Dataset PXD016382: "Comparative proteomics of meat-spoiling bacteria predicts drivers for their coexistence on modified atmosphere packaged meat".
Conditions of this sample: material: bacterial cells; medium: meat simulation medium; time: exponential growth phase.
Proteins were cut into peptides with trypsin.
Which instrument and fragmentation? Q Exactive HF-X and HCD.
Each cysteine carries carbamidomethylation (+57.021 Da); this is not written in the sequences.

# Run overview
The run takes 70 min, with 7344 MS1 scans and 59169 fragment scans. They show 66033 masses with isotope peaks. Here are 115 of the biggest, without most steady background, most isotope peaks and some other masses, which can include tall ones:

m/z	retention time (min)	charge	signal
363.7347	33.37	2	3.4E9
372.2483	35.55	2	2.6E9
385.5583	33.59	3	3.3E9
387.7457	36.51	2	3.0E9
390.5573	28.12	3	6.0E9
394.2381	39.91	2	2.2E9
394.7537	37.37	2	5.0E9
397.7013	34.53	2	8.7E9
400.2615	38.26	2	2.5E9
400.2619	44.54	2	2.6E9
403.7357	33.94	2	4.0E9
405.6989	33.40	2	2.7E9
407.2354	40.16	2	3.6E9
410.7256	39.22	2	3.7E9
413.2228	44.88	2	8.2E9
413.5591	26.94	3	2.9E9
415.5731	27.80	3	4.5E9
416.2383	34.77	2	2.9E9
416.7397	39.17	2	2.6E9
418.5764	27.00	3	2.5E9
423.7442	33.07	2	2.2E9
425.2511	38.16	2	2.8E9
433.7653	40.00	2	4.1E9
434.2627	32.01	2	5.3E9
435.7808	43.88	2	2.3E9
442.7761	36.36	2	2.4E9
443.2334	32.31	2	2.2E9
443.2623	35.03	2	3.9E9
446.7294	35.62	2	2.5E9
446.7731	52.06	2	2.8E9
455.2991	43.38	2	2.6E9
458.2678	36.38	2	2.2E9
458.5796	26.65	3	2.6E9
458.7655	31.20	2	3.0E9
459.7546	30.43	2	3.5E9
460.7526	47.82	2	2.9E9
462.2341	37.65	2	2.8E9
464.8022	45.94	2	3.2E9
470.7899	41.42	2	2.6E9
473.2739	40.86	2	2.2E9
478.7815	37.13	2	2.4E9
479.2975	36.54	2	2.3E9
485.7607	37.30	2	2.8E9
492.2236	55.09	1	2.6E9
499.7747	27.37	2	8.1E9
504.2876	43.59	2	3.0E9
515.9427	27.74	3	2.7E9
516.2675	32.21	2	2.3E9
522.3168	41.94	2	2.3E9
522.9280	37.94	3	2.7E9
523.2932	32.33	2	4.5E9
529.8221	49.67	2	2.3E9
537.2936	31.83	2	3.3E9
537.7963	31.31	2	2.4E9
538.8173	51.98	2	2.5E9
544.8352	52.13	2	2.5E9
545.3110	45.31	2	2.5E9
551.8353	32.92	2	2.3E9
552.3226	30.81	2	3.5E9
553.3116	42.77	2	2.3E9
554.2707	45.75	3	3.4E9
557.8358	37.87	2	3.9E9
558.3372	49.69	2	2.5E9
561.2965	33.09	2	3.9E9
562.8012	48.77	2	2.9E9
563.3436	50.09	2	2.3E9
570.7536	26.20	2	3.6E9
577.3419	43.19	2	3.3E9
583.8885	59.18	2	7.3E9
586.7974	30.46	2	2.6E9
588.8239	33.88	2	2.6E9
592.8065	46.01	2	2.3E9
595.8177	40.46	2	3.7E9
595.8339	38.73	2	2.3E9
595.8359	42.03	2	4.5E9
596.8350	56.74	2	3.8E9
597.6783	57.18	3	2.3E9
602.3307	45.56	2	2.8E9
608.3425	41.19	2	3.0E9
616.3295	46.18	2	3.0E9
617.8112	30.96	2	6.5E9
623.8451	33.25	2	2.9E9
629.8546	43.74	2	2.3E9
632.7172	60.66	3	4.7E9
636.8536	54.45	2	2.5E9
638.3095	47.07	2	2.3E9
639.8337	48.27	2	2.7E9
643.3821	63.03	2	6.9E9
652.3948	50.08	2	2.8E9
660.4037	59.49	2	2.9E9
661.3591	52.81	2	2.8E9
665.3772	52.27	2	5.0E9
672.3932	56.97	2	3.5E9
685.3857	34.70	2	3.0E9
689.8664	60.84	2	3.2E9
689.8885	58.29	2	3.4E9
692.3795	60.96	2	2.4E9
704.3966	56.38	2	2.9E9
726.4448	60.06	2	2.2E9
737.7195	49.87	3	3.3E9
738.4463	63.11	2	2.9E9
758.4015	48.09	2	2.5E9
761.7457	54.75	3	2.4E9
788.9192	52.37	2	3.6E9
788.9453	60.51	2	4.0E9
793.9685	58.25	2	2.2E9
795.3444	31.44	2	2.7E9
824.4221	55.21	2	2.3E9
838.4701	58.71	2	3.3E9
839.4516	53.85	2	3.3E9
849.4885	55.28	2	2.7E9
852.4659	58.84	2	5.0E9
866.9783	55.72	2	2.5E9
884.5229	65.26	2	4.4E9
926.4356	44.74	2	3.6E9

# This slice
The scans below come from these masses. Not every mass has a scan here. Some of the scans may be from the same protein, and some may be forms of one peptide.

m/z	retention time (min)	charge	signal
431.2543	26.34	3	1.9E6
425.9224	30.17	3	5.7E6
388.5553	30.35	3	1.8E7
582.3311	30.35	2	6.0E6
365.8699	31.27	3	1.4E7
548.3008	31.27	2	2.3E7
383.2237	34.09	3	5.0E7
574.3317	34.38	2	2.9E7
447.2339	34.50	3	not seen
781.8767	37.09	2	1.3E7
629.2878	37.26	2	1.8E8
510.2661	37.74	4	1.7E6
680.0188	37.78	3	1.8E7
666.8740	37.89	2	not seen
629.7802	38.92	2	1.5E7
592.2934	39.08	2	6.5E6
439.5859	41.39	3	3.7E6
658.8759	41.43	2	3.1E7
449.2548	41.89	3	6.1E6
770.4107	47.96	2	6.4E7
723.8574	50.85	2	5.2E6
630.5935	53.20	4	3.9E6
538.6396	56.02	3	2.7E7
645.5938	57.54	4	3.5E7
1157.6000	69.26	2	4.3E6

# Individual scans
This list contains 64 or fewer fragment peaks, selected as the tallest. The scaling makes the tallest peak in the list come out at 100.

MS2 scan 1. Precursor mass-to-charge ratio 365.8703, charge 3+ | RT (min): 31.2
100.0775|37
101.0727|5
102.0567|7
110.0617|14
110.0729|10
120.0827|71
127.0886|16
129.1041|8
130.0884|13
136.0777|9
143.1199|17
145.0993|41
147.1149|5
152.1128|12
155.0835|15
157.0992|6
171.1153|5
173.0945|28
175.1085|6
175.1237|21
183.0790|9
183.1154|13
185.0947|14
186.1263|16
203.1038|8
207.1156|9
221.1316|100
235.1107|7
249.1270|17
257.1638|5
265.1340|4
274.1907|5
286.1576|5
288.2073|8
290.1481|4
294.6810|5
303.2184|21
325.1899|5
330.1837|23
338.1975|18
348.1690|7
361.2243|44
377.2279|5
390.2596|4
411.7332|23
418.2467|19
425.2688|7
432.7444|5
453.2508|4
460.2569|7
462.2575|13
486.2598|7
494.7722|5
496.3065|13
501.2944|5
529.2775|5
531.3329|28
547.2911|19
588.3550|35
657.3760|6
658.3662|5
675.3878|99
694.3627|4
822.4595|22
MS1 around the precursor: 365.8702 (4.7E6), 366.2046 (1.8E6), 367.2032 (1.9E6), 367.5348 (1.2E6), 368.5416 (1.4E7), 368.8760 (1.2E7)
Annotated peaks: 147.1149 y1, 303.2184 y2, 152.1128 y2²⁺, 418.2467 y3, 531.3329 y4, 588.3550 y5, 294.6810 y5²⁺, 675.3878 y6, 338.1975 y6²⁺, 822.4595 y7, 411.7332 y7²⁺, 462.2575 y8²⁺, 173.0945 b2, 129.1041 y1-H2O, 130.0884 y1-NH3, 257.1638 y4-H2O²⁺, 657.3760 y6-H2O, 658.3662 y6-NH3, 453.2508 y8-H2O²⁺, 155.0835 b2-H2O, 145.0993 a2, 143.1199 int. GL-CO, 171.1153 int. GL, 175.1085 int. TT-CO, 185.0947 int. TT-H2O, 203.1038 int. TT, 207.1156 int. FS-CO, 221.1316 int. TF-CO, 235.1107 int. FS, 249.1270 int. TF, 120.0827 imm. F
Leading candidate: ATTFSGLDRK [99%]

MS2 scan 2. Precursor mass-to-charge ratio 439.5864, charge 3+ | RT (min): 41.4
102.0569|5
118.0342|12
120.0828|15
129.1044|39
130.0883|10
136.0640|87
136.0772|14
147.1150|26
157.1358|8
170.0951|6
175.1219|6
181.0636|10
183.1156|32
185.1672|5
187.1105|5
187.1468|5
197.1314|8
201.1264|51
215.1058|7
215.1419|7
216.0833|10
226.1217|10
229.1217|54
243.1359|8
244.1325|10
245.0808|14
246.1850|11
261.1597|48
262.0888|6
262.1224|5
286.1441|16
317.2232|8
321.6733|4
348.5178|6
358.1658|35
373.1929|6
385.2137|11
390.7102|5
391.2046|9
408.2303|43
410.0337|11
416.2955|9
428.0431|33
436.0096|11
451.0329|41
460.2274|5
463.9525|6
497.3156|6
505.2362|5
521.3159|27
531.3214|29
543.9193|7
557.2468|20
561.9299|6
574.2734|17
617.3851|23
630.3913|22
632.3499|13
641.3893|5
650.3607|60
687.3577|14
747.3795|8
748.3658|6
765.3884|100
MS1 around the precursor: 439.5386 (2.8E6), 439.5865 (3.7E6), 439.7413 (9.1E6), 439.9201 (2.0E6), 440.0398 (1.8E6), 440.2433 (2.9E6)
Annotated peaks: 147.1150 y1, 246.1850 y2, 317.2232 y3, 416.2955 y4, 531.3214 y5, 630.3913 y6, 460.2274 b4, 574.2734 b5, 687.3577 b6, 129.1044 y1-H2O, 130.0883 y1-NH3, 557.2468 b5-NH3, 102.0569 imm. E
Leading candidate: KMAENIVDVAVK [90%]

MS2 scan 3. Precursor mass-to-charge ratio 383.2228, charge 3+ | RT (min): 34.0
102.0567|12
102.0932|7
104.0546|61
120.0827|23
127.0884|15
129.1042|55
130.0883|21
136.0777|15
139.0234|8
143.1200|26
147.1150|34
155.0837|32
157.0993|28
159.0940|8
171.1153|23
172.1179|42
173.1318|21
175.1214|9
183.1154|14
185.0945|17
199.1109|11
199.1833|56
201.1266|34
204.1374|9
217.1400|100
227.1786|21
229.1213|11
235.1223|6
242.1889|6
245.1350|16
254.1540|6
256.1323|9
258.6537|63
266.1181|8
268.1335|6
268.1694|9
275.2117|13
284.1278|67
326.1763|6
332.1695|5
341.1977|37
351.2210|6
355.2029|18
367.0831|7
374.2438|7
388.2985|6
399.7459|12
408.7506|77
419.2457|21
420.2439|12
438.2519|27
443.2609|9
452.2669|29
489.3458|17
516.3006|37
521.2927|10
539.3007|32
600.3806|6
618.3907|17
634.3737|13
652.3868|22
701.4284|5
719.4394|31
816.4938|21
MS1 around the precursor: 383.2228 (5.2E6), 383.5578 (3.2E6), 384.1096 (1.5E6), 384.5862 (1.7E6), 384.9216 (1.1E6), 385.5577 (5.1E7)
Annotated peaks: 147.1150 y1, 275.2117 y2, 388.2985 y3, 489.3458 y4, 618.3907 y5, 719.4394 y6, 816.4938 y7, 408.7506 y7²⁺, 452.2669 y8²⁺, 245.1350 b2, 332.1695 b3, 129.1042 y1-H2O, 130.0883 y1-NH3, 600.3806 y5-H2O, 701.4284 y6-H2O, 351.2210 y6-H2O²⁺, 399.7459 y7-H2O²⁺, 443.2609 y8-H2O²⁺, 217.1400 a2, 102.0567 imm. E, 104.0546 imm. M
Leading candidate: MLSPTETLKK [99%]

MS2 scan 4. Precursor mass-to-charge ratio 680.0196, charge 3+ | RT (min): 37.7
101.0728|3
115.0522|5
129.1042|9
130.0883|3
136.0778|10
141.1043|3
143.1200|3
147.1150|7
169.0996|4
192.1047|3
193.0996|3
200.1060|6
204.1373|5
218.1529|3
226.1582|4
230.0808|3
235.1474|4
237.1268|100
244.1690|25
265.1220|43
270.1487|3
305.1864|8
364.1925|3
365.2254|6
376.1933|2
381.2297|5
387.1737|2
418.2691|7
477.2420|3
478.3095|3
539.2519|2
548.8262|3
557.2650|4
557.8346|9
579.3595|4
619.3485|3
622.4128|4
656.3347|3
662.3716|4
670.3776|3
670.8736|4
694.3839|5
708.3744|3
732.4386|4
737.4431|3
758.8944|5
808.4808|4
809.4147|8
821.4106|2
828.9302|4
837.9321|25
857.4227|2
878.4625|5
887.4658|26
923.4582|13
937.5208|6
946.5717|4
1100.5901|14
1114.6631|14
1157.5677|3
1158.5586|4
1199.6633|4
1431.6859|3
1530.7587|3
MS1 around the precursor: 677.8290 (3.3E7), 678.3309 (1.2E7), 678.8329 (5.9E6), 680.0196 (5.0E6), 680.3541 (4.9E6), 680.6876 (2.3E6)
Annotated peaks: 147.1150 y1, 244.1690 y2, 381.2297 y3, 622.4128 y5, 737.4431 y6, 808.4808 y7, 937.5208 y8, 1100.5901 y9, 1199.6633 y10, 708.3744 y12²⁺, 758.8944 y13²⁺, 809.4147 y14²⁺, 837.9321 y15²⁺, 887.4658 y16²⁺, 265.1220 b2, 364.1925 b3, 129.1042 y1-H2O, 130.0883 y1-NH3, 226.1582 y2-H2O, 828.9302 y15-H2O²⁺, 878.4625 y16-H2O²⁺, 237.1268 a2, 136.0778 imm. Y
Leading candidate: TYVGTTDTVYEADKLHPK [99%]

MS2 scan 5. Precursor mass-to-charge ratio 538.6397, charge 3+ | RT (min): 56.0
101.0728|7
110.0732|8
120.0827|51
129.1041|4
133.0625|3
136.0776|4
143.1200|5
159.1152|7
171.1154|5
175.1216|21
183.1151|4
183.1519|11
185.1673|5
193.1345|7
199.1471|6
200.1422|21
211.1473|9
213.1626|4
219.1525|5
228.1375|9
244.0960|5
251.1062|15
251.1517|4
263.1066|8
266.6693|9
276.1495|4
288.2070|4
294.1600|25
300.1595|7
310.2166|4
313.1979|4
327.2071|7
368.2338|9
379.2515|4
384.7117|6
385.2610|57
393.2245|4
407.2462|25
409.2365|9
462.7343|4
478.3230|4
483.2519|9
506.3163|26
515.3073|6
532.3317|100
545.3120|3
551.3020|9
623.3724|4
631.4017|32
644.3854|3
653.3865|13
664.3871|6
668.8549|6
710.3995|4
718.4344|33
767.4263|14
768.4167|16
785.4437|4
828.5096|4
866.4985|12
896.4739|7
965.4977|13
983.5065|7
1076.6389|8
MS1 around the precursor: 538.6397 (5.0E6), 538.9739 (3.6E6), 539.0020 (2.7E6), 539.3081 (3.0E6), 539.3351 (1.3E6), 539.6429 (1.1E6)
Annotated peaks: 175.1216 y1, 288.2070 y2, 385.2610 y3, 193.1345 y3²⁺, 532.3317 y4, 266.6693 y4²⁺, 631.4017 y5, 718.4344 y6, 294.1600 b3, 407.2462 b4, 506.3163 b5, 653.3865 b6, 768.4167 b7, 384.7117 b7²⁺, 896.4739 b8, 983.5065 b9, 368.2338 y3-NH3, 515.3073 y4-NH3, 276.1495 b3-H2O, 965.4977 b9-H2O, 483.2519 b9-H2O²⁺, 129.1041 a2, 379.2515 a4, 478.3230 a5, 183.1519 int. PL-CO, 185.1673 int. IV-CO, 211.1473 int. PL, 213.1626 int. IV, 244.0960 int. DQ, 251.1517 int. HI, 263.1066 int. FD, 101.0728 imm. Q, 110.0732 imm. H, 120.0827 imm. F
Leading candidate: GVHIVFDQSVFPLR [99%]
Further peaks fit a co-eluting peptide: NLVVLPIVGSTIPHR/3 at m/z 539.00, with 228.1375 b2, 327.2071 b3, 409.2365 y3, 623.3724 y5, 710.3995 y6, 767.4263 y7, 866.4985 y8, 1076.6389 y10

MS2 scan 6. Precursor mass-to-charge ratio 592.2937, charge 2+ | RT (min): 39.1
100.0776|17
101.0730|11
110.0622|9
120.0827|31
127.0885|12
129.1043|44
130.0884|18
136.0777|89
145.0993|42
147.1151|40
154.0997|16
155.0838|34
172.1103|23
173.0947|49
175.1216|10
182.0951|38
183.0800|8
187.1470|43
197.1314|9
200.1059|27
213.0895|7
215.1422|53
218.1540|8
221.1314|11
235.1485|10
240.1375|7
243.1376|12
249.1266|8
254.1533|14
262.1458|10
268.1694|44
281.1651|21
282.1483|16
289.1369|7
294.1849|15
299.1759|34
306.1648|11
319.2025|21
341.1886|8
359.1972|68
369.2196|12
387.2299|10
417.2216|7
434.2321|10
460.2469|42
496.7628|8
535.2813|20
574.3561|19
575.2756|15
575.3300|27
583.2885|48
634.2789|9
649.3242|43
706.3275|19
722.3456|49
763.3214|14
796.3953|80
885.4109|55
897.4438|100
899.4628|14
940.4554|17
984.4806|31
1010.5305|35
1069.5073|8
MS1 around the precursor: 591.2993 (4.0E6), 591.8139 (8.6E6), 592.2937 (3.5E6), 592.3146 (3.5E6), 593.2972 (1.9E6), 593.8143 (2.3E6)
Annotated peaks: 147.1151 y1, 262.1458 y2, 359.1972 y3, 460.2469 y4, 575.2756 y5, 722.3456 y6, 885.4109 y7, 984.4806 y8, 200.1059 b2, 299.1759 b3, 129.1043 y1-H2O, 130.0884 y1-NH3, 341.1886 y3-H2O, 182.0951 b2-H2O, 183.0800 b2-NH3, 281.1651 b3-H2O, 282.1483 b3-NH3, 706.3275 b6-H2O, 101.0730 a1, 172.1103 a2, 583.2885 parent-H2O²⁺, 213.0895 int. PD, 120.0827 imm. F, 136.0777 imm. Y
Leading candidate: QAVYFDTPDK [99%]
Further peaks fit a co-eluting peptide: ATLTFNTDTAK/2 at m/z 591.81, with 173.0947 b2, 218.1540 y2, 319.2025 y3, 387.2299 b4, 434.2321 y4, 535.2813 y5, 649.3242 y6, 796.3953 y7, 897.4438 y8, 1010.5305 y9

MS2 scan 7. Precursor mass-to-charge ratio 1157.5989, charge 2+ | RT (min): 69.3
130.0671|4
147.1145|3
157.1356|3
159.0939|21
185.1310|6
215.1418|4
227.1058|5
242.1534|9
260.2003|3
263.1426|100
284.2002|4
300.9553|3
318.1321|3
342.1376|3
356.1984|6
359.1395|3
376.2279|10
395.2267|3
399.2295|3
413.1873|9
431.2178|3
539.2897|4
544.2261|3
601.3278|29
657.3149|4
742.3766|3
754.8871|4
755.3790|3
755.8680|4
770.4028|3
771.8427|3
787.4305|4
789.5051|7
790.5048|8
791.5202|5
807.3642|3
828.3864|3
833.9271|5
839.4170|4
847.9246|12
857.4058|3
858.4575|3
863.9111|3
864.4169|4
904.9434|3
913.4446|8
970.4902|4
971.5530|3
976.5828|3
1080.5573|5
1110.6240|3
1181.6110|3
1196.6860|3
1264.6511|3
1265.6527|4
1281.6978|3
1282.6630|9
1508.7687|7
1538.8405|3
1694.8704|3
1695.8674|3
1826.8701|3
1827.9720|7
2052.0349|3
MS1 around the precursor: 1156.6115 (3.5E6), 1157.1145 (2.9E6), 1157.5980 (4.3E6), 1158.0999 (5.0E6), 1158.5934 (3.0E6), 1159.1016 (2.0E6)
Annotated peaks: 263.1426 y2, 376.2279 y3, 185.1310 b2, 284.2002 b3, 1080.5573 b10, 1181.6110 b11, 1282.6630 b12, 1508.7687 b14, 754.8871 b14²⁺, 847.9246 b15²⁺, 913.4446 b16²⁺, 1264.6511 b12-H2O, 839.4170 b15-NH3²⁺, 157.1356 a2, 227.1058 int. PE, 318.1321 int. WM, 399.2295 int. VTTP, 413.1873 int. PEW, 431.2178 int. WML, 544.2261 int. PEWM, 657.3149 int. PEWML, 770.4028 int. PEWMLL, 159.0939 imm. W, 1265.6527 b12-H2O isotope
Leading candidate: AIVYENGPHVTTPEWMLLPF [99%]

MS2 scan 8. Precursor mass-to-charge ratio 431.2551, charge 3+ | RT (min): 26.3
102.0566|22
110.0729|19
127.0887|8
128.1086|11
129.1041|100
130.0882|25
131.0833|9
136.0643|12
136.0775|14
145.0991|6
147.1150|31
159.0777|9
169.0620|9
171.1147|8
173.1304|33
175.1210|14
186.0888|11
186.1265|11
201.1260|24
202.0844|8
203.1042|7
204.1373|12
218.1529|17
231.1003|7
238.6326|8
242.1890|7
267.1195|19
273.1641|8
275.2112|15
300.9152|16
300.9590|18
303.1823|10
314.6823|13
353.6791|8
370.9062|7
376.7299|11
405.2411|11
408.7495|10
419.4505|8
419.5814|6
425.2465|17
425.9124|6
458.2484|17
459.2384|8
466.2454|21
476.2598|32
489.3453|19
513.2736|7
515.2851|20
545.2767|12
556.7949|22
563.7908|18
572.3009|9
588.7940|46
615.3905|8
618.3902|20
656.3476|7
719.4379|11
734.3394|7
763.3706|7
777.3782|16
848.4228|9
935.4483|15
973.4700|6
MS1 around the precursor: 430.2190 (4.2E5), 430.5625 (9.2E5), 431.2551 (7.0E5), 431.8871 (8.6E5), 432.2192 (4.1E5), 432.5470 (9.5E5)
Against scan 3, this peptide measures about 144.10 Da heavier. Recurring here: scan 3's y1, y2, y4, y5, y6 and y7²⁺. Shifted by that mass: that scan's b3 to 476.2598 (b4 here).
Annotated peaks: 147.1150 y1, 275.2112 y2, 489.3453 y4, 618.3902 y5, 719.4379 y6, 408.7495 y7²⁺, 476.2598 b4, 238.6326 b4²⁺, 129.1041 y1-H2O, 130.0882 y1-NH3, 458.2484 b4-H2O, 656.3476 b6-H2O, 425.2465 parent-H2O³⁺, 102.0566 imm. E
Leading candidate: KM[Oxidation]LSPTETLKK [98%]

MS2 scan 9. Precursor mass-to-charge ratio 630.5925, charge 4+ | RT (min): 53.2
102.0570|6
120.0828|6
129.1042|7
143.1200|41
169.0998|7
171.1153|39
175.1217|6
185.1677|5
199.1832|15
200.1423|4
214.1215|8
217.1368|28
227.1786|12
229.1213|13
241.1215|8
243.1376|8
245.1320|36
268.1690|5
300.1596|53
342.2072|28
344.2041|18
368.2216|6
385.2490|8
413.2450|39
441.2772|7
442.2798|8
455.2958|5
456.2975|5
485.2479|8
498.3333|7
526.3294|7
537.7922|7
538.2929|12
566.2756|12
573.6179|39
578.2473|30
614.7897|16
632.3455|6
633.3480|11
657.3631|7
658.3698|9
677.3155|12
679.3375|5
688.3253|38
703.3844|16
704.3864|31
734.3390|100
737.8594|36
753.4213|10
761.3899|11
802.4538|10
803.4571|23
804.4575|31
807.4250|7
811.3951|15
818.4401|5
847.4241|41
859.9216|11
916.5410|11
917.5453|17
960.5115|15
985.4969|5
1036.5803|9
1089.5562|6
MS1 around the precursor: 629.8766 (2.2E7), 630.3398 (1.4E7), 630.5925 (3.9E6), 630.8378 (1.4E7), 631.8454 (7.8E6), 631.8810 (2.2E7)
Annotated peaks: 753.4213 y13²⁺, 807.4250 y21³⁺, 214.1215 b2, 657.3631 y11-H2O²⁺, 120.0828 imm. F
Leading candidate: VNITKDDVESSWSGVRPLIFEK [45%]

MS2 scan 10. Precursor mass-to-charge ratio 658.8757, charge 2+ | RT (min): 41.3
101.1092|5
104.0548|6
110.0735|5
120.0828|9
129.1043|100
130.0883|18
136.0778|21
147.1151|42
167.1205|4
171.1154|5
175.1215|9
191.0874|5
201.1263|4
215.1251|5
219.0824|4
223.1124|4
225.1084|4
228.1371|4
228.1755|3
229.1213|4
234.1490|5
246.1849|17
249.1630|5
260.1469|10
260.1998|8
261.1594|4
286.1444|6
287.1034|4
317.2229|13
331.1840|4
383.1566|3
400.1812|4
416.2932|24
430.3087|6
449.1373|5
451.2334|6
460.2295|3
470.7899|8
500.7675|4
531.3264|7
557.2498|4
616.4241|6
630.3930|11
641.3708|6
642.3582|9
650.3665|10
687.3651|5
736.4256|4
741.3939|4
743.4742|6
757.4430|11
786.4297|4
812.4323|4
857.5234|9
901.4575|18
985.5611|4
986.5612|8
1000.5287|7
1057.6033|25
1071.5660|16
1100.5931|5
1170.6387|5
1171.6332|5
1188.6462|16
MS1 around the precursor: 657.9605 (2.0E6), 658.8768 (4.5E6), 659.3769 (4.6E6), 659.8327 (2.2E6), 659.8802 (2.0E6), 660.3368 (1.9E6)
Same neutral mass as scan 2, in a different charge state and at about the same time. The peaks in common include scan 2's b4, b6, y1, y2, y3, y4, y5 and y6.
Annotated peaks: 147.1151 y1, 246.1849 y2, 317.2229 y3, 416.2932 y4, 531.3264 y5, 630.3930 y6, 743.4742 y7, 857.5234 y8, 986.5612 y9, 1057.6033 y10, 1188.6462 y11, 260.1469 b2, 331.1840 b3, 460.2295 b4, 687.3651 b6, 786.4297 b7, 901.4575 b8, 451.2334 b8²⁺, 1000.5287 b9, 500.7675 b9²⁺, 1071.5660 b10, 1170.6387 b11, 129.1043 y1-H2O, 130.0883 y1-NH3, 228.1755 y2-H2O, 557.2498 b5-NH3, 101.1092 a1, 650.3665 parent-NH3²⁺, 171.1154 int. VA, 228.1371 int. NI, 286.1444 int. DVA, 104.0548 imm. M, 1171.6332 b11 isotope
Leading candidate: KMAENIVDVAVK [99%]

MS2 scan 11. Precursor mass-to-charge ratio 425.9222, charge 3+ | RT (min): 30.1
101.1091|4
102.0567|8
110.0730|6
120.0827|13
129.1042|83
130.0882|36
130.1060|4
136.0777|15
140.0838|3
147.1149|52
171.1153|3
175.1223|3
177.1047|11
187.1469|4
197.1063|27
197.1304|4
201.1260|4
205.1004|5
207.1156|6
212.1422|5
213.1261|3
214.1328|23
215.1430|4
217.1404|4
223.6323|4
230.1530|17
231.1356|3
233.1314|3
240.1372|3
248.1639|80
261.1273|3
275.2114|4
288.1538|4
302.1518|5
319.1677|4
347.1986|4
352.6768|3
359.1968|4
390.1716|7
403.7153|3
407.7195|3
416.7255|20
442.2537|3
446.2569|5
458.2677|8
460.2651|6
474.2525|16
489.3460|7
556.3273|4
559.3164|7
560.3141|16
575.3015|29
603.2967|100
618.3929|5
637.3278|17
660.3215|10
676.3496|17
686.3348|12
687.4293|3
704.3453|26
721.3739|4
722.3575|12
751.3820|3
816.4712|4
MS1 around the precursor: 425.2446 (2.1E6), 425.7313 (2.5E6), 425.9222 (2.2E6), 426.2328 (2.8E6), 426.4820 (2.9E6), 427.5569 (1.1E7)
Against scan 8, the neutral mass is about 16.00 Da lighter. Shared peaks include that scan's y1, y2, y4 and y5. Shifted by that mass: scan 8's b4 to 460.2651.
Annotated peaks: 147.1149 y1, 275.2114 y2, 489.3460 y4, 618.3929 y5, 460.2651 b4, 129.1042 y1-H2O, 130.0882 y1-NH3, 442.2537 b4-H2O, 101.1091 a1, 102.0567 imm. E, 130.1060 y1-H2O isotope
Leading candidate: KMLSPTETLKK [90%]

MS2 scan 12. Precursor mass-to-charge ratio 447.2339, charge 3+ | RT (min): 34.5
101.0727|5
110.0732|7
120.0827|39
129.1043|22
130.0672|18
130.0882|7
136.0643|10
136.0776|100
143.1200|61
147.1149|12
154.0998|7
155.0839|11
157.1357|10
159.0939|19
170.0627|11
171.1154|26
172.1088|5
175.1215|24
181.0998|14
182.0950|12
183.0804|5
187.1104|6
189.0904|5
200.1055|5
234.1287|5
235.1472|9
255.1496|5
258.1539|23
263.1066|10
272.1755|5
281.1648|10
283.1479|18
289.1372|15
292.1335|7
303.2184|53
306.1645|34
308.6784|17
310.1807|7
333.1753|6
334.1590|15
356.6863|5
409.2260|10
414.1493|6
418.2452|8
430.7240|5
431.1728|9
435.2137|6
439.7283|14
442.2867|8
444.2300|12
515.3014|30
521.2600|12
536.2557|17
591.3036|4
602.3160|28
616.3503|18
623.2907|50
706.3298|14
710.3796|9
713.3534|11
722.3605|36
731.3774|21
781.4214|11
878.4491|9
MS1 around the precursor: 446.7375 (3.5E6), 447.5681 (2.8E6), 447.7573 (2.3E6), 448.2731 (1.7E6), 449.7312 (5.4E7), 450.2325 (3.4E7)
Relative to scan 6, this peptide measures about 156.11 Da heavier. The peaks in common include scan 6's b2. Moved by the same mass: that scan's y1 to 303.2184 (y2 here), y2 to 418.2452 (y3 here), y3 to 515.3014 (y4 here), y4 to 616.3503 (y5 here), y5 to 731.3774 (y6 here).
Annotated peaks: 175.1215 y1, 303.2184 y2, 418.2452 y3, 515.3014 y4, 258.1539 y4²⁺, 616.3503 y5, 308.6784 y5²⁺, 731.3774 y6, 878.4491 y7, 439.7283 y7²⁺, 521.2600 y8²⁺, 200.1055 b2, 430.7240 y7-H2O²⁺, 182.0950 b2-H2O, 183.0804 b2-NH3, 281.1648 b3-H2O, 444.2300 b4-H2O, 591.3036 b5-H2O, 706.3298 b6-H2O, 101.0727 a1, 172.1088 a2, 143.1200 int. AV-CO, 171.1154 int. AV, 263.1066 int. FD, 120.0827 imm. F, 136.0776 imm. Y
Leading candidate: QAVYFDTPDKR [99%]

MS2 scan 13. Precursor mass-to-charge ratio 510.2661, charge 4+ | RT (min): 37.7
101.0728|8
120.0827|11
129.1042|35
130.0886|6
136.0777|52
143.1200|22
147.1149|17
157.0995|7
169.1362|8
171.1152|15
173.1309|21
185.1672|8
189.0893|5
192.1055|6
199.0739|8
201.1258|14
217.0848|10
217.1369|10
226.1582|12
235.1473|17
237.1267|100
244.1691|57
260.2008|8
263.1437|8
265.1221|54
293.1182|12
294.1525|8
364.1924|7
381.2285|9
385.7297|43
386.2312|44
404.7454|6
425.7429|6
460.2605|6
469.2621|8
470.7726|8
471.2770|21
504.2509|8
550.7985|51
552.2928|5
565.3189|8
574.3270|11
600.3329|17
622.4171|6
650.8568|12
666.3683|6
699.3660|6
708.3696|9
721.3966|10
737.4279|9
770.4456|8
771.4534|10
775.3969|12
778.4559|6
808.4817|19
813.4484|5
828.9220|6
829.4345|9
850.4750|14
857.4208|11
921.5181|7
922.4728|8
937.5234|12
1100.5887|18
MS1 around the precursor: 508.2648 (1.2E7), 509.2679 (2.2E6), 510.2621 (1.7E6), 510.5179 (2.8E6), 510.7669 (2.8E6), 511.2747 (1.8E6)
Same neutral mass as scan 4, at another charge and at about the same time. The peaks in common include that scan's y1, y2, y3, y5, y7, y8, y9 and y12²⁺.
Annotated peaks: 147.1149 y1, 244.1691 y2, 381.2285 y3, 622.4171 y5, 808.4817 y7, 404.7454 y7²⁺, 937.5234 y8, 469.2621 y8²⁺, 1100.5887 y9, 550.7985 y9²⁺, 600.3329 y10²⁺, 650.8568 y11²⁺, 708.3696 y12²⁺, 265.1221 b2, 364.1924 b3, 129.1042 y1-H2O, 130.0886 y1-NH3, 226.1582 y2-H2O, 460.2605 y8-H2O²⁺, 699.3660 y12-H2O²⁺, 828.9220 y15-H2O²⁺, 504.2509 b5-H2O, 237.1267 a2, 157.0995 int. VG, 173.1309 int. TV-CO, 189.0893 int. TD-CO, 199.0739 int. TD-H2O, 201.1258 int. TV, 217.0848 int. TD, 235.1473 int. YV-CO, 263.1437 int. YV, 293.1182 int. YE, 136.0777 imm. Y
Leading candidate: TYVGTTDTVYEADKLHPK [99%]

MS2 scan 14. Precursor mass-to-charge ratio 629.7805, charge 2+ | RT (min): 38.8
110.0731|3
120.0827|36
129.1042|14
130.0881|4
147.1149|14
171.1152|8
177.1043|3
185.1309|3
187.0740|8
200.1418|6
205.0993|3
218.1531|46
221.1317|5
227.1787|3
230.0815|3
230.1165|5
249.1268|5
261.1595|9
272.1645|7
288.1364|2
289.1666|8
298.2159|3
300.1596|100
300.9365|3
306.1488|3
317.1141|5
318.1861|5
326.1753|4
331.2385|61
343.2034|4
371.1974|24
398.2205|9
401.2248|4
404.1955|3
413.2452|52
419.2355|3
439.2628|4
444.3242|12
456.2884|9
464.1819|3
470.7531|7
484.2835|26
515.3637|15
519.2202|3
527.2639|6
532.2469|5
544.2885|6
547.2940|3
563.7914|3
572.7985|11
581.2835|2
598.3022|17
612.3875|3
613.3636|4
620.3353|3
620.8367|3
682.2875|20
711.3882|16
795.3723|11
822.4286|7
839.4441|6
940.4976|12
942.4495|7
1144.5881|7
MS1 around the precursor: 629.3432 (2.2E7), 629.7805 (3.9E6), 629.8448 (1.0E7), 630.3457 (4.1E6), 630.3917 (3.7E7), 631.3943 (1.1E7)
Annotated peaks: 289.1666 y2, 404.1955 y3, 519.2202 y4, 682.2875 y5, 795.3723 y6, 942.4495 y7, 317.1141 b3, 464.1819 b4, 120.0827 imm. F
Leading candidate: SN[Deamidated]NFIYDDNR [65%]; SNN[Deamidated]FIYDDNR [15%]
Localization is not certain.

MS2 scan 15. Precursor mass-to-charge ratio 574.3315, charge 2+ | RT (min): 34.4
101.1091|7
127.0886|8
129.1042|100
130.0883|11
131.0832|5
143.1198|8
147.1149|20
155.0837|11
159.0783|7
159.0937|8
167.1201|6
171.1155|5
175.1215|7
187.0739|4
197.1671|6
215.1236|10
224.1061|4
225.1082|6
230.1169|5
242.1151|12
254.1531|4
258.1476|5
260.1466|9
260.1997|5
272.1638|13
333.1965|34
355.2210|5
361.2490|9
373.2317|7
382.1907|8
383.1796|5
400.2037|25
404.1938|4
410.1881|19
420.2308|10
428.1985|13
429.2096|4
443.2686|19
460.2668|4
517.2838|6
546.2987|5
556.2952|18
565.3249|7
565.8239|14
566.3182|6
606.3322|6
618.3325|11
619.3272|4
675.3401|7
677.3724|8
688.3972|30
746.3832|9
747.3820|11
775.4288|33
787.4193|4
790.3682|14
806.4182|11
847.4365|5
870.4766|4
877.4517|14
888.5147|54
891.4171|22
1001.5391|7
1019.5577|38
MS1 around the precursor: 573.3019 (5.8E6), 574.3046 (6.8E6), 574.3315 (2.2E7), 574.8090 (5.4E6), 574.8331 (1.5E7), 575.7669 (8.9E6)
Against scan 11, this peptide measures about 128.10 Da lighter. Shared peaks include scan 11's b4 and y1. Shifted by that mass: that scan's y4 to 361.2490 (y3 here).
Annotated peaks: 147.1149 y1, 260.1997 y2, 361.2490 y3, 688.3972 y6, 775.4288 y7, 888.5147 y8, 1019.5577 y9, 260.1466 b2, 373.2317 b3, 460.2668 b4, 787.4193 b7, 1001.5391 b9, 129.1042 y1-H2O, 130.0883 y1-NH3, 355.2210 b3-H2O, 101.1091 a1, 565.3249 parent-H2O²⁺
Leading candidate: KMLSPTETLK [99%]
Further peaks fit a co-eluting peptide: SALAEAYPQAK/2 at m/z 574.81, with 159.0783 b2, 272.1638 b3, 443.2686 y4, 606.3322 y5, 677.3724 y6, 806.4182 y7, 877.4517 y8

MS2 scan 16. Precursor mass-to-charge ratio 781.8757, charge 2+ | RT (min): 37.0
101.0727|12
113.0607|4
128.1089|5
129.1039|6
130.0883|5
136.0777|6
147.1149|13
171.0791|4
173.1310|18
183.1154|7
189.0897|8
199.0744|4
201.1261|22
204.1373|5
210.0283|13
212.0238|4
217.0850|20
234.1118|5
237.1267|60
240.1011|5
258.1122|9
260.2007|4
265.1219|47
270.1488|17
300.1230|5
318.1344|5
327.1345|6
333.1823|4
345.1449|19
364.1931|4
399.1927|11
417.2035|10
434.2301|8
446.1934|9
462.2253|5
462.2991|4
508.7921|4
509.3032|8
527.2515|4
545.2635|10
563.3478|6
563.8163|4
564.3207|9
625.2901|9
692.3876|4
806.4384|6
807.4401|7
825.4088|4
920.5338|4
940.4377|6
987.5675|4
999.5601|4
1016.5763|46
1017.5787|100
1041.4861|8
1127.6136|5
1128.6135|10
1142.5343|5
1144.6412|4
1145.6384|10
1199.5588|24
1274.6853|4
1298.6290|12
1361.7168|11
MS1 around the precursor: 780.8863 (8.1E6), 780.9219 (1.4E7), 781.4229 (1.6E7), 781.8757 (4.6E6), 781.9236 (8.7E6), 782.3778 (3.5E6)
Compared with scan 13, the neutral mass is about 475.30 Da lighter. Shared peaks include that scan's b2, b3 and y1. Moved by the same mass: that scan's y7 to 333.1823 (y3 here), y8 to 462.2253 (y4 here), y9 to 625.2901 (y5 here).
Annotated peaks: 147.1149 y1, 333.1823 y3, 462.2253 y4, 625.2901 y5, 825.4088 y7, 940.4377 y8, 1041.4861 y9, 1142.5343 y10, 1199.5588 y11, 1298.6290 y12, 265.1219 b2, 364.1931 b3, 129.1039 y1-H2O, 130.0883 y1-NH3, 237.1267 a2, 300.1230 int. TTD-H2O, 318.1344 int. TTD, 417.2035 int. TDTV, 136.0777 imm. Y
Leading candidate: TYVGTTDTVYEADK [99%]

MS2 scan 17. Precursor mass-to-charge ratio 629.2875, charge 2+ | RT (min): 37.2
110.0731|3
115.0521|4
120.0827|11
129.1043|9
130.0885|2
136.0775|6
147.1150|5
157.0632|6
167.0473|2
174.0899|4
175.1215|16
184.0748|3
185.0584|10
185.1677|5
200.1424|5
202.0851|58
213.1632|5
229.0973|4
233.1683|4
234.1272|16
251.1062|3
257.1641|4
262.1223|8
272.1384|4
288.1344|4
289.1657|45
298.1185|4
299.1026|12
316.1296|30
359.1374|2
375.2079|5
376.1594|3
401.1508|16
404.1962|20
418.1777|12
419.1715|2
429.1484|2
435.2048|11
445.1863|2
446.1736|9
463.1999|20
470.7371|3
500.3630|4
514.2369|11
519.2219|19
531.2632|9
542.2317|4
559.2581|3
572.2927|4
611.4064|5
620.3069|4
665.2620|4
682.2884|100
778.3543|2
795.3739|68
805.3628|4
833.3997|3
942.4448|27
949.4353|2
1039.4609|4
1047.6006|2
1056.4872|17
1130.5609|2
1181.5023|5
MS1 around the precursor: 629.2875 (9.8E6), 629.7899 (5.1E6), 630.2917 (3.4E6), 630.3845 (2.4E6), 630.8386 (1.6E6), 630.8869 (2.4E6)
Annotated peaks: 175.1215 y1, 289.1657 y2, 404.1962 y3, 519.2219 y4, 682.2884 y5, 795.3739 y6, 942.4448 y7, 1056.4872 y8, 202.0851 b2, 316.1296 b3, 463.1999 b4, 272.1384 y2-NH3, 665.2620 y5-NH3, 778.3543 y6-NH3, 1039.4609 y8-NH3, 184.0748 b2-H2O, 185.0584 b2-NH3, 298.1185 b3-H2O, 299.1026 b3-NH3, 445.1863 b4-H2O, 446.1736 b4-NH3, 559.2581 b5-NH3, 174.0899 a2, 288.1344 a3, 435.2048 a4, 229.0973 int. NN, 234.1272 int. NF-CO, 262.1223 int. NF, 375.2079 int. NFI, 120.0827 imm. F, 136.0775 imm. Y
Leading candidate: SNNFIYDDNR [99%]

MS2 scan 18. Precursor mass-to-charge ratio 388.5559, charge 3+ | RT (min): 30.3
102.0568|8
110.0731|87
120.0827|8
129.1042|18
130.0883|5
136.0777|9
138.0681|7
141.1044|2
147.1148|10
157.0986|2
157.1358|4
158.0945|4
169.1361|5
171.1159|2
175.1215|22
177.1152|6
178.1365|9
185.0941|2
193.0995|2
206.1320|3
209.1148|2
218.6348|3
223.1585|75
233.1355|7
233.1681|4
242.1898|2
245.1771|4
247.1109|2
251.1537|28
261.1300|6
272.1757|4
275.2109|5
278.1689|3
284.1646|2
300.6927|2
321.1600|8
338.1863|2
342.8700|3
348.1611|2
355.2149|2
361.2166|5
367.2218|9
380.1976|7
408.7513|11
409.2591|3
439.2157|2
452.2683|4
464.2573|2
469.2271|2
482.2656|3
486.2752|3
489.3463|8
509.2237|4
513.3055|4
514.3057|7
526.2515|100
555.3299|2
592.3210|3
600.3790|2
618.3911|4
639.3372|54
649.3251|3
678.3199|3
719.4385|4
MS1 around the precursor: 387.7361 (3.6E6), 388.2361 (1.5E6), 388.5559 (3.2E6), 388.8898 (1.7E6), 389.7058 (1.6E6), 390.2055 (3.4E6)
Compared with scan 3, this peptide measures about 16.00 Da heavier. The peaks in common include scan 3's y1, y2, y4, y5, y6, y7²⁺ and y8²⁺. Moved by the same mass: scan 3's b2 to 261.1300, b3 to 348.1611.
Annotated peaks: 147.1148 y1, 275.2109 y2, 489.3463 y4, 245.1771 y4²⁺, 618.3911 y5, 719.4385 y6, 408.7513 y7²⁺, 452.2683 y8²⁺, 261.1300 b2, 348.1611 b3, 129.1042 y1-H2O, 130.0883 y1-NH3, 600.3790 y5-H2O, 300.6927 y5-H2O²⁺, 284.1646 b3-CH4SO, 482.2656 b5-CH4SO, 233.1355 a2, 367.2218 parent-CH4SO³⁺, 102.0568 imm. E
Leading candidate: M[Oxidation]LSPTETLKK [90%]

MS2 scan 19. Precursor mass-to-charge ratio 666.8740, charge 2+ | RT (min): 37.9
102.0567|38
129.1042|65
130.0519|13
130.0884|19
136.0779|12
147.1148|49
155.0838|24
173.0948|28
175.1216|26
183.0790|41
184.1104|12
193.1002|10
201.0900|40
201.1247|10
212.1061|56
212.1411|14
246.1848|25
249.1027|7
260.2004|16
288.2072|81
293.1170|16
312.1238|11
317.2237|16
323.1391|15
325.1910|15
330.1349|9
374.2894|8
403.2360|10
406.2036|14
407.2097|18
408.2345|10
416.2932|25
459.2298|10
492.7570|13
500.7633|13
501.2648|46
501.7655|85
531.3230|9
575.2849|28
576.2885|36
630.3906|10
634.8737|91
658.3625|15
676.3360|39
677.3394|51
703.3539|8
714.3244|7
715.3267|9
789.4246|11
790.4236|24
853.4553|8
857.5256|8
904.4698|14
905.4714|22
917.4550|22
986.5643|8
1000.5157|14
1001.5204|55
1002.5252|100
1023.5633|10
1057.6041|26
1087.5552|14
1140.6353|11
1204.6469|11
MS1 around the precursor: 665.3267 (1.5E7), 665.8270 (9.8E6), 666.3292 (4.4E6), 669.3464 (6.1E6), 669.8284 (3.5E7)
Against scan 2, the neutral mass is about 16.00 Da heavier. The peaks in common include scan 2's y1, y2, y3, y4, y5 and y6. Shifted by that mass: scan 2's b6 to 703.3539.
Annotated peaks: 147.1148 y1, 246.1848 y2, 317.2237 y3, 416.2932 y4, 531.3230 y5, 630.3906 y6, 857.5256 y8, 986.5643 y9, 1057.6041 y10, 1204.6469 y11, 703.3539 b6, 917.4550 b8, 459.2298 b8²⁺, 1087.5552 b10, 129.1042 y1-H2O, 130.0884 y1-NH3, 1140.6353 y11-CH4SO, 212.1411 b2-CH4SO, 853.4553 b8-CH4SO, 1023.5633 b10-CH4SO, 634.8737 parent-CH4SO²⁺, 658.3625 parent-NH3²⁺, 102.0567 imm. E
Leading candidate: KM[Oxidation]AENIVDVAVK [99%]
Further peaks fit a co-eluting peptide: EAEPNLTGDDIR/2 at m/z 665.33, with 175.1216 y1, 201.0900 b2, 288.2072 y2, 330.1349 b3, 403.2360 y3, 575.2849 y5, 676.3360 y6, 789.4246 y7, 1000.5157 y9

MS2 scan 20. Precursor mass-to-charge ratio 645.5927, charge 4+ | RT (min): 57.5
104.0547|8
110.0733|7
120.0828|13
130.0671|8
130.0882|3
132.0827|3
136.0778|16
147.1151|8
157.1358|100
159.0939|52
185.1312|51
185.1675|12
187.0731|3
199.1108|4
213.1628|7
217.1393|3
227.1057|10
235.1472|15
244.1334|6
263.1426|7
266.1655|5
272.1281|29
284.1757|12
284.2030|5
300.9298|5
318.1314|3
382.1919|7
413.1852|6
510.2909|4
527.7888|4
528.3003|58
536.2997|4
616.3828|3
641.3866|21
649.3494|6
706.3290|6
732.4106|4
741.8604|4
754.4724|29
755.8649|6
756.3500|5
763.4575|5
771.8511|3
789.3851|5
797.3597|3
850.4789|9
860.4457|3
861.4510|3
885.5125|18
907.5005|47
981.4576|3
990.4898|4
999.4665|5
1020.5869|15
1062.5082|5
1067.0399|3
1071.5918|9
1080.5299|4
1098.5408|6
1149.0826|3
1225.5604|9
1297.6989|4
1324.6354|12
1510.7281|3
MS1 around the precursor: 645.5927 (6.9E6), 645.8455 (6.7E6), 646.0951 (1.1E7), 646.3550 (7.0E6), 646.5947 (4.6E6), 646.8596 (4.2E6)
Against scan 7, this peptide measures about 265.16 Da heavier. The peaks in common include scan 7's b2 and b3. Moved by the same mass: scan 7's y2 to 528.3003 (y4 here), y3 to 641.3866 (y5 here).
Annotated peaks: 147.1151 y1, 284.1757 y2, 528.3003 y4, 641.3866 y5, 754.4724 y6, 885.5125 y7, 1071.5918 y8, 536.2997 y8²⁺, 1297.6989 y10, 649.3494 y10²⁺, 1067.0399 y18²⁺, 185.1312 b2, 284.2030 b3, 130.0882 y1-NH3, 266.1655 y2-H2O, 510.2909 y4-H2O, 527.7888 y8-NH3²⁺, 157.1358 a2, 185.1675 int. IV-CO, 199.1108 int. TP, 213.1628 int. IV, 227.1057 int. PE, 235.1472 int. VY-CO, 263.1426 int. VY, 318.1314 int. WM, 382.1919 int. PFH, 413.1852 int. PEW, 104.0547 imm. M, 110.0733 imm. H, 120.0828 imm. F, 136.0778 imm. Y, 159.0939 imm. W
Leading candidate: AIVYENGPHVTTPEWMLLPFHK [99%]
Further peaks fit a co-eluting peptide: GDVLGSFDIAGIK/2 at m/z 646.36, with 272.1281 b3, 850.4789 y8, 907.5005 y9, 1020.5869 y10

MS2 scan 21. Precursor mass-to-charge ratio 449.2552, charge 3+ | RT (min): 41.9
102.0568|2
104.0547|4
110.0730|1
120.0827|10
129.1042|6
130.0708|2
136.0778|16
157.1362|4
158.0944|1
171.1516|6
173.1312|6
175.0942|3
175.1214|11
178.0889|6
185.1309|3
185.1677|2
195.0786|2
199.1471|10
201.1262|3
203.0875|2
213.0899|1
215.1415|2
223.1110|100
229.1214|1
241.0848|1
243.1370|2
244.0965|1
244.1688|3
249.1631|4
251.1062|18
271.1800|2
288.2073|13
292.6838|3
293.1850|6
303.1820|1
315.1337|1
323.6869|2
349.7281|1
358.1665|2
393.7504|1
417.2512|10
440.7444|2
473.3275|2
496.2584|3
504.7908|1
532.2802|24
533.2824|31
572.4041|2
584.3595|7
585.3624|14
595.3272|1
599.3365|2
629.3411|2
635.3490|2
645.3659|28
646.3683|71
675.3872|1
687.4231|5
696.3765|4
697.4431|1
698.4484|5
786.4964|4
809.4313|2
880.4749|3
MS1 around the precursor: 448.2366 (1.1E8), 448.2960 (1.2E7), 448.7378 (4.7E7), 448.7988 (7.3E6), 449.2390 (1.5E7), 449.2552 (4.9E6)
Annotated peaks: 175.1214 y1, 473.3275 y4, 687.4231 y6, 786.4964 y7, 393.7504 y7²⁺, 203.0875 b2, 158.0944 y1-NH3, 175.0942 a2, 102.0568 imm. E, 104.0547 imm. M
Leading candidate: MAENIVDVAVKR at M+1 [70%]

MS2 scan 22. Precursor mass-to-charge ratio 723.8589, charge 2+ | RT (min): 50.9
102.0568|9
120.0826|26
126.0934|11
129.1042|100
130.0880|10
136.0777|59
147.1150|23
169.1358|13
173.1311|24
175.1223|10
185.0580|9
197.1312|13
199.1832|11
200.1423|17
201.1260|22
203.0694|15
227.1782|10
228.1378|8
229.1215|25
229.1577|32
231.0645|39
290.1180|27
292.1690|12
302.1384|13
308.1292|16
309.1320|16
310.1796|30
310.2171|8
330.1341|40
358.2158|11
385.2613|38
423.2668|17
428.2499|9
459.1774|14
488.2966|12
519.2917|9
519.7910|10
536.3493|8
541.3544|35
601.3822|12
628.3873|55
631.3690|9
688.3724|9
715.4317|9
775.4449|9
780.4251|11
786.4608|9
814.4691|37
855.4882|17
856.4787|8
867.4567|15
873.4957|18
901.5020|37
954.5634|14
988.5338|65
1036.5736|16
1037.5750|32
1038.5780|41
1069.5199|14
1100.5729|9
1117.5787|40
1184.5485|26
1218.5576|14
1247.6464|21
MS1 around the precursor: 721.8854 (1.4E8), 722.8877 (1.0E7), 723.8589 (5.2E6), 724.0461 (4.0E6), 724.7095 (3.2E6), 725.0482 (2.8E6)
Annotated peaks: 229.1577 y2, 385.2613 y3, 541.3544 y5, 628.3873 y6, 814.4691 y7, 901.5020 y8, 988.5338 y9, 1117.5787 y10, 231.0645 b2, 330.1341 b3, 459.1774 b4, 1218.5576 b11, 203.0694 a2, 302.1384 a3, 102.0568 imm. E
Leading candidate: DDVESSWSGVRPL [99%]

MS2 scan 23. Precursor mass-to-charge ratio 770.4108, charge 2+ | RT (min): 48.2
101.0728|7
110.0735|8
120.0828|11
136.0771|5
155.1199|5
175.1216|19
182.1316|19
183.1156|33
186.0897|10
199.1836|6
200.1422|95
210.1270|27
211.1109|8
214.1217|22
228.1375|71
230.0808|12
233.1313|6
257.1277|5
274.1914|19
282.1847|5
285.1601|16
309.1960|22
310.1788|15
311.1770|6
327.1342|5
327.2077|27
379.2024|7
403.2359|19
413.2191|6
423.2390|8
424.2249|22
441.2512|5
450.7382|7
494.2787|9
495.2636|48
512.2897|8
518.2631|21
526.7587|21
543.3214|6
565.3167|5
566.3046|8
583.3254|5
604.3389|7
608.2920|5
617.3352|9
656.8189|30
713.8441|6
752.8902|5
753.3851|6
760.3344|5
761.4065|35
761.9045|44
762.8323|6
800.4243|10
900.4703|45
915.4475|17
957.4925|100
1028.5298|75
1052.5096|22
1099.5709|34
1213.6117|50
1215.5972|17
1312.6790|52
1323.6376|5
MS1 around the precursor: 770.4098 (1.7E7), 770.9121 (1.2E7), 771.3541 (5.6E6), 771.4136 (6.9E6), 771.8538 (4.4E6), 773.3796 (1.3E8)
Annotated peaks: 175.1216 y1, 274.1914 y2, 403.2359 y3, 518.2631 y4, 617.3352 y5, 900.4703 y7, 450.7382 y7²⁺, 957.4925 y8, 1028.5298 y9, 1099.5709 y10, 1213.6117 y11, 1312.6790 y12, 228.1375 b2, 327.2077 b3, 441.2512 b4, 512.2897 b5, 583.3254 b6, 210.1270 b2-H2O, 211.1109 b2-NH3, 309.1960 b3-H2O, 310.1788 b3-NH3, 423.2390 b4-H2O, 424.2249 b4-NH3, 494.2787 b5-H2O, 495.2636 b5-NH3, 565.3167 b6-H2O, 566.3046 b6-NH3, 101.0728 a1, 200.1422 a2, 761.4065 parent-H2O²⁺, 186.0897 int. NA, 214.1217 int. VN, 257.1277 int. NAA, 285.1601 int. VNA, 761.9045 parent-H2O²⁺ isotope
Leading candidate: QVVNAAGPWVDEVR [99%]

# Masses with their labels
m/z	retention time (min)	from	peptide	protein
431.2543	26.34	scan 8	KM[Oxidation]LSPTETLKK	glpD
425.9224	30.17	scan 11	KMLSPTETLKK	glpD
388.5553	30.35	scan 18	M[Oxidation]LSPTETLKK	glpD
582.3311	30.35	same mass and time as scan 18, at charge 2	M[Oxidation]LSPTETLKK	glpD
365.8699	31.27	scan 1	ATTFSGLDRK	glpD
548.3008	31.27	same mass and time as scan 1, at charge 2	ATTFSGLDRK	glpD
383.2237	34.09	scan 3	MLSPTETLKK	glpD
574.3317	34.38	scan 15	KMLSPTETLK	glpD
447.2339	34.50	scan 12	QAVYFDTPDKR	glpD
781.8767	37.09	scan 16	TYVGTTDTVYEADK	glpD
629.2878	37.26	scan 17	SNNFIYDDNR	glpD
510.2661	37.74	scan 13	TYVGTTDTVYEADKLHPK	glpD
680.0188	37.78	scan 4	TYVGTTDTVYEADKLHPK	glpD
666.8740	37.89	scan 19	KM[Oxidation]AENIVDVAVK	glpD
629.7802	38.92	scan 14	SN[Deamidated]NFIYDDNR (uncertain)	glpD, if the peptide is right
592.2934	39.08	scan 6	QAVYFDTPDK	glpD
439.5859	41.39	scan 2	KMAENIVDVAVK	glpD
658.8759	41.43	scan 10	KMAENIVDVAVK	glpD
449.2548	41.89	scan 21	MAENIVDVAVKR at M+1 (uncertain)	glpD, if the peptide is right
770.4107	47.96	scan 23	QVVNAAGPWVDEVR	glpD
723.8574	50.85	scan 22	DDVESSWSGVRPL	glpD
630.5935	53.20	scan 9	VNITKDDVESSWSGVRPLIFEK (only a guess)	glpD, if the peptide is right
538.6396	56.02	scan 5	GVHIVFDQSVFPLR	glpD
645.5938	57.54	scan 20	AIVYENGPHVTTPEWMLLPFHK	glpD
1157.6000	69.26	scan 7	AIVYENGPHVTTPEWMLLPF	glpD

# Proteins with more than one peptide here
- Scans 1, 2, 3, 4, 5, 6, 7, 8, 10, 11, 12, 13, 15, 16, 17, 18, 19, 20, 22 and 23: 15 peptides of Glycerol-3-phosphate dehydrogenase (glpD, A0A2X0PVG8). These scans cover residues 2-11, 90-111, 140-150, 196-205, 227-240, 256-280, 291-308, 333-345 and 382-393 of its 550 residues. Scans 9, 14 and 21 may belong here too.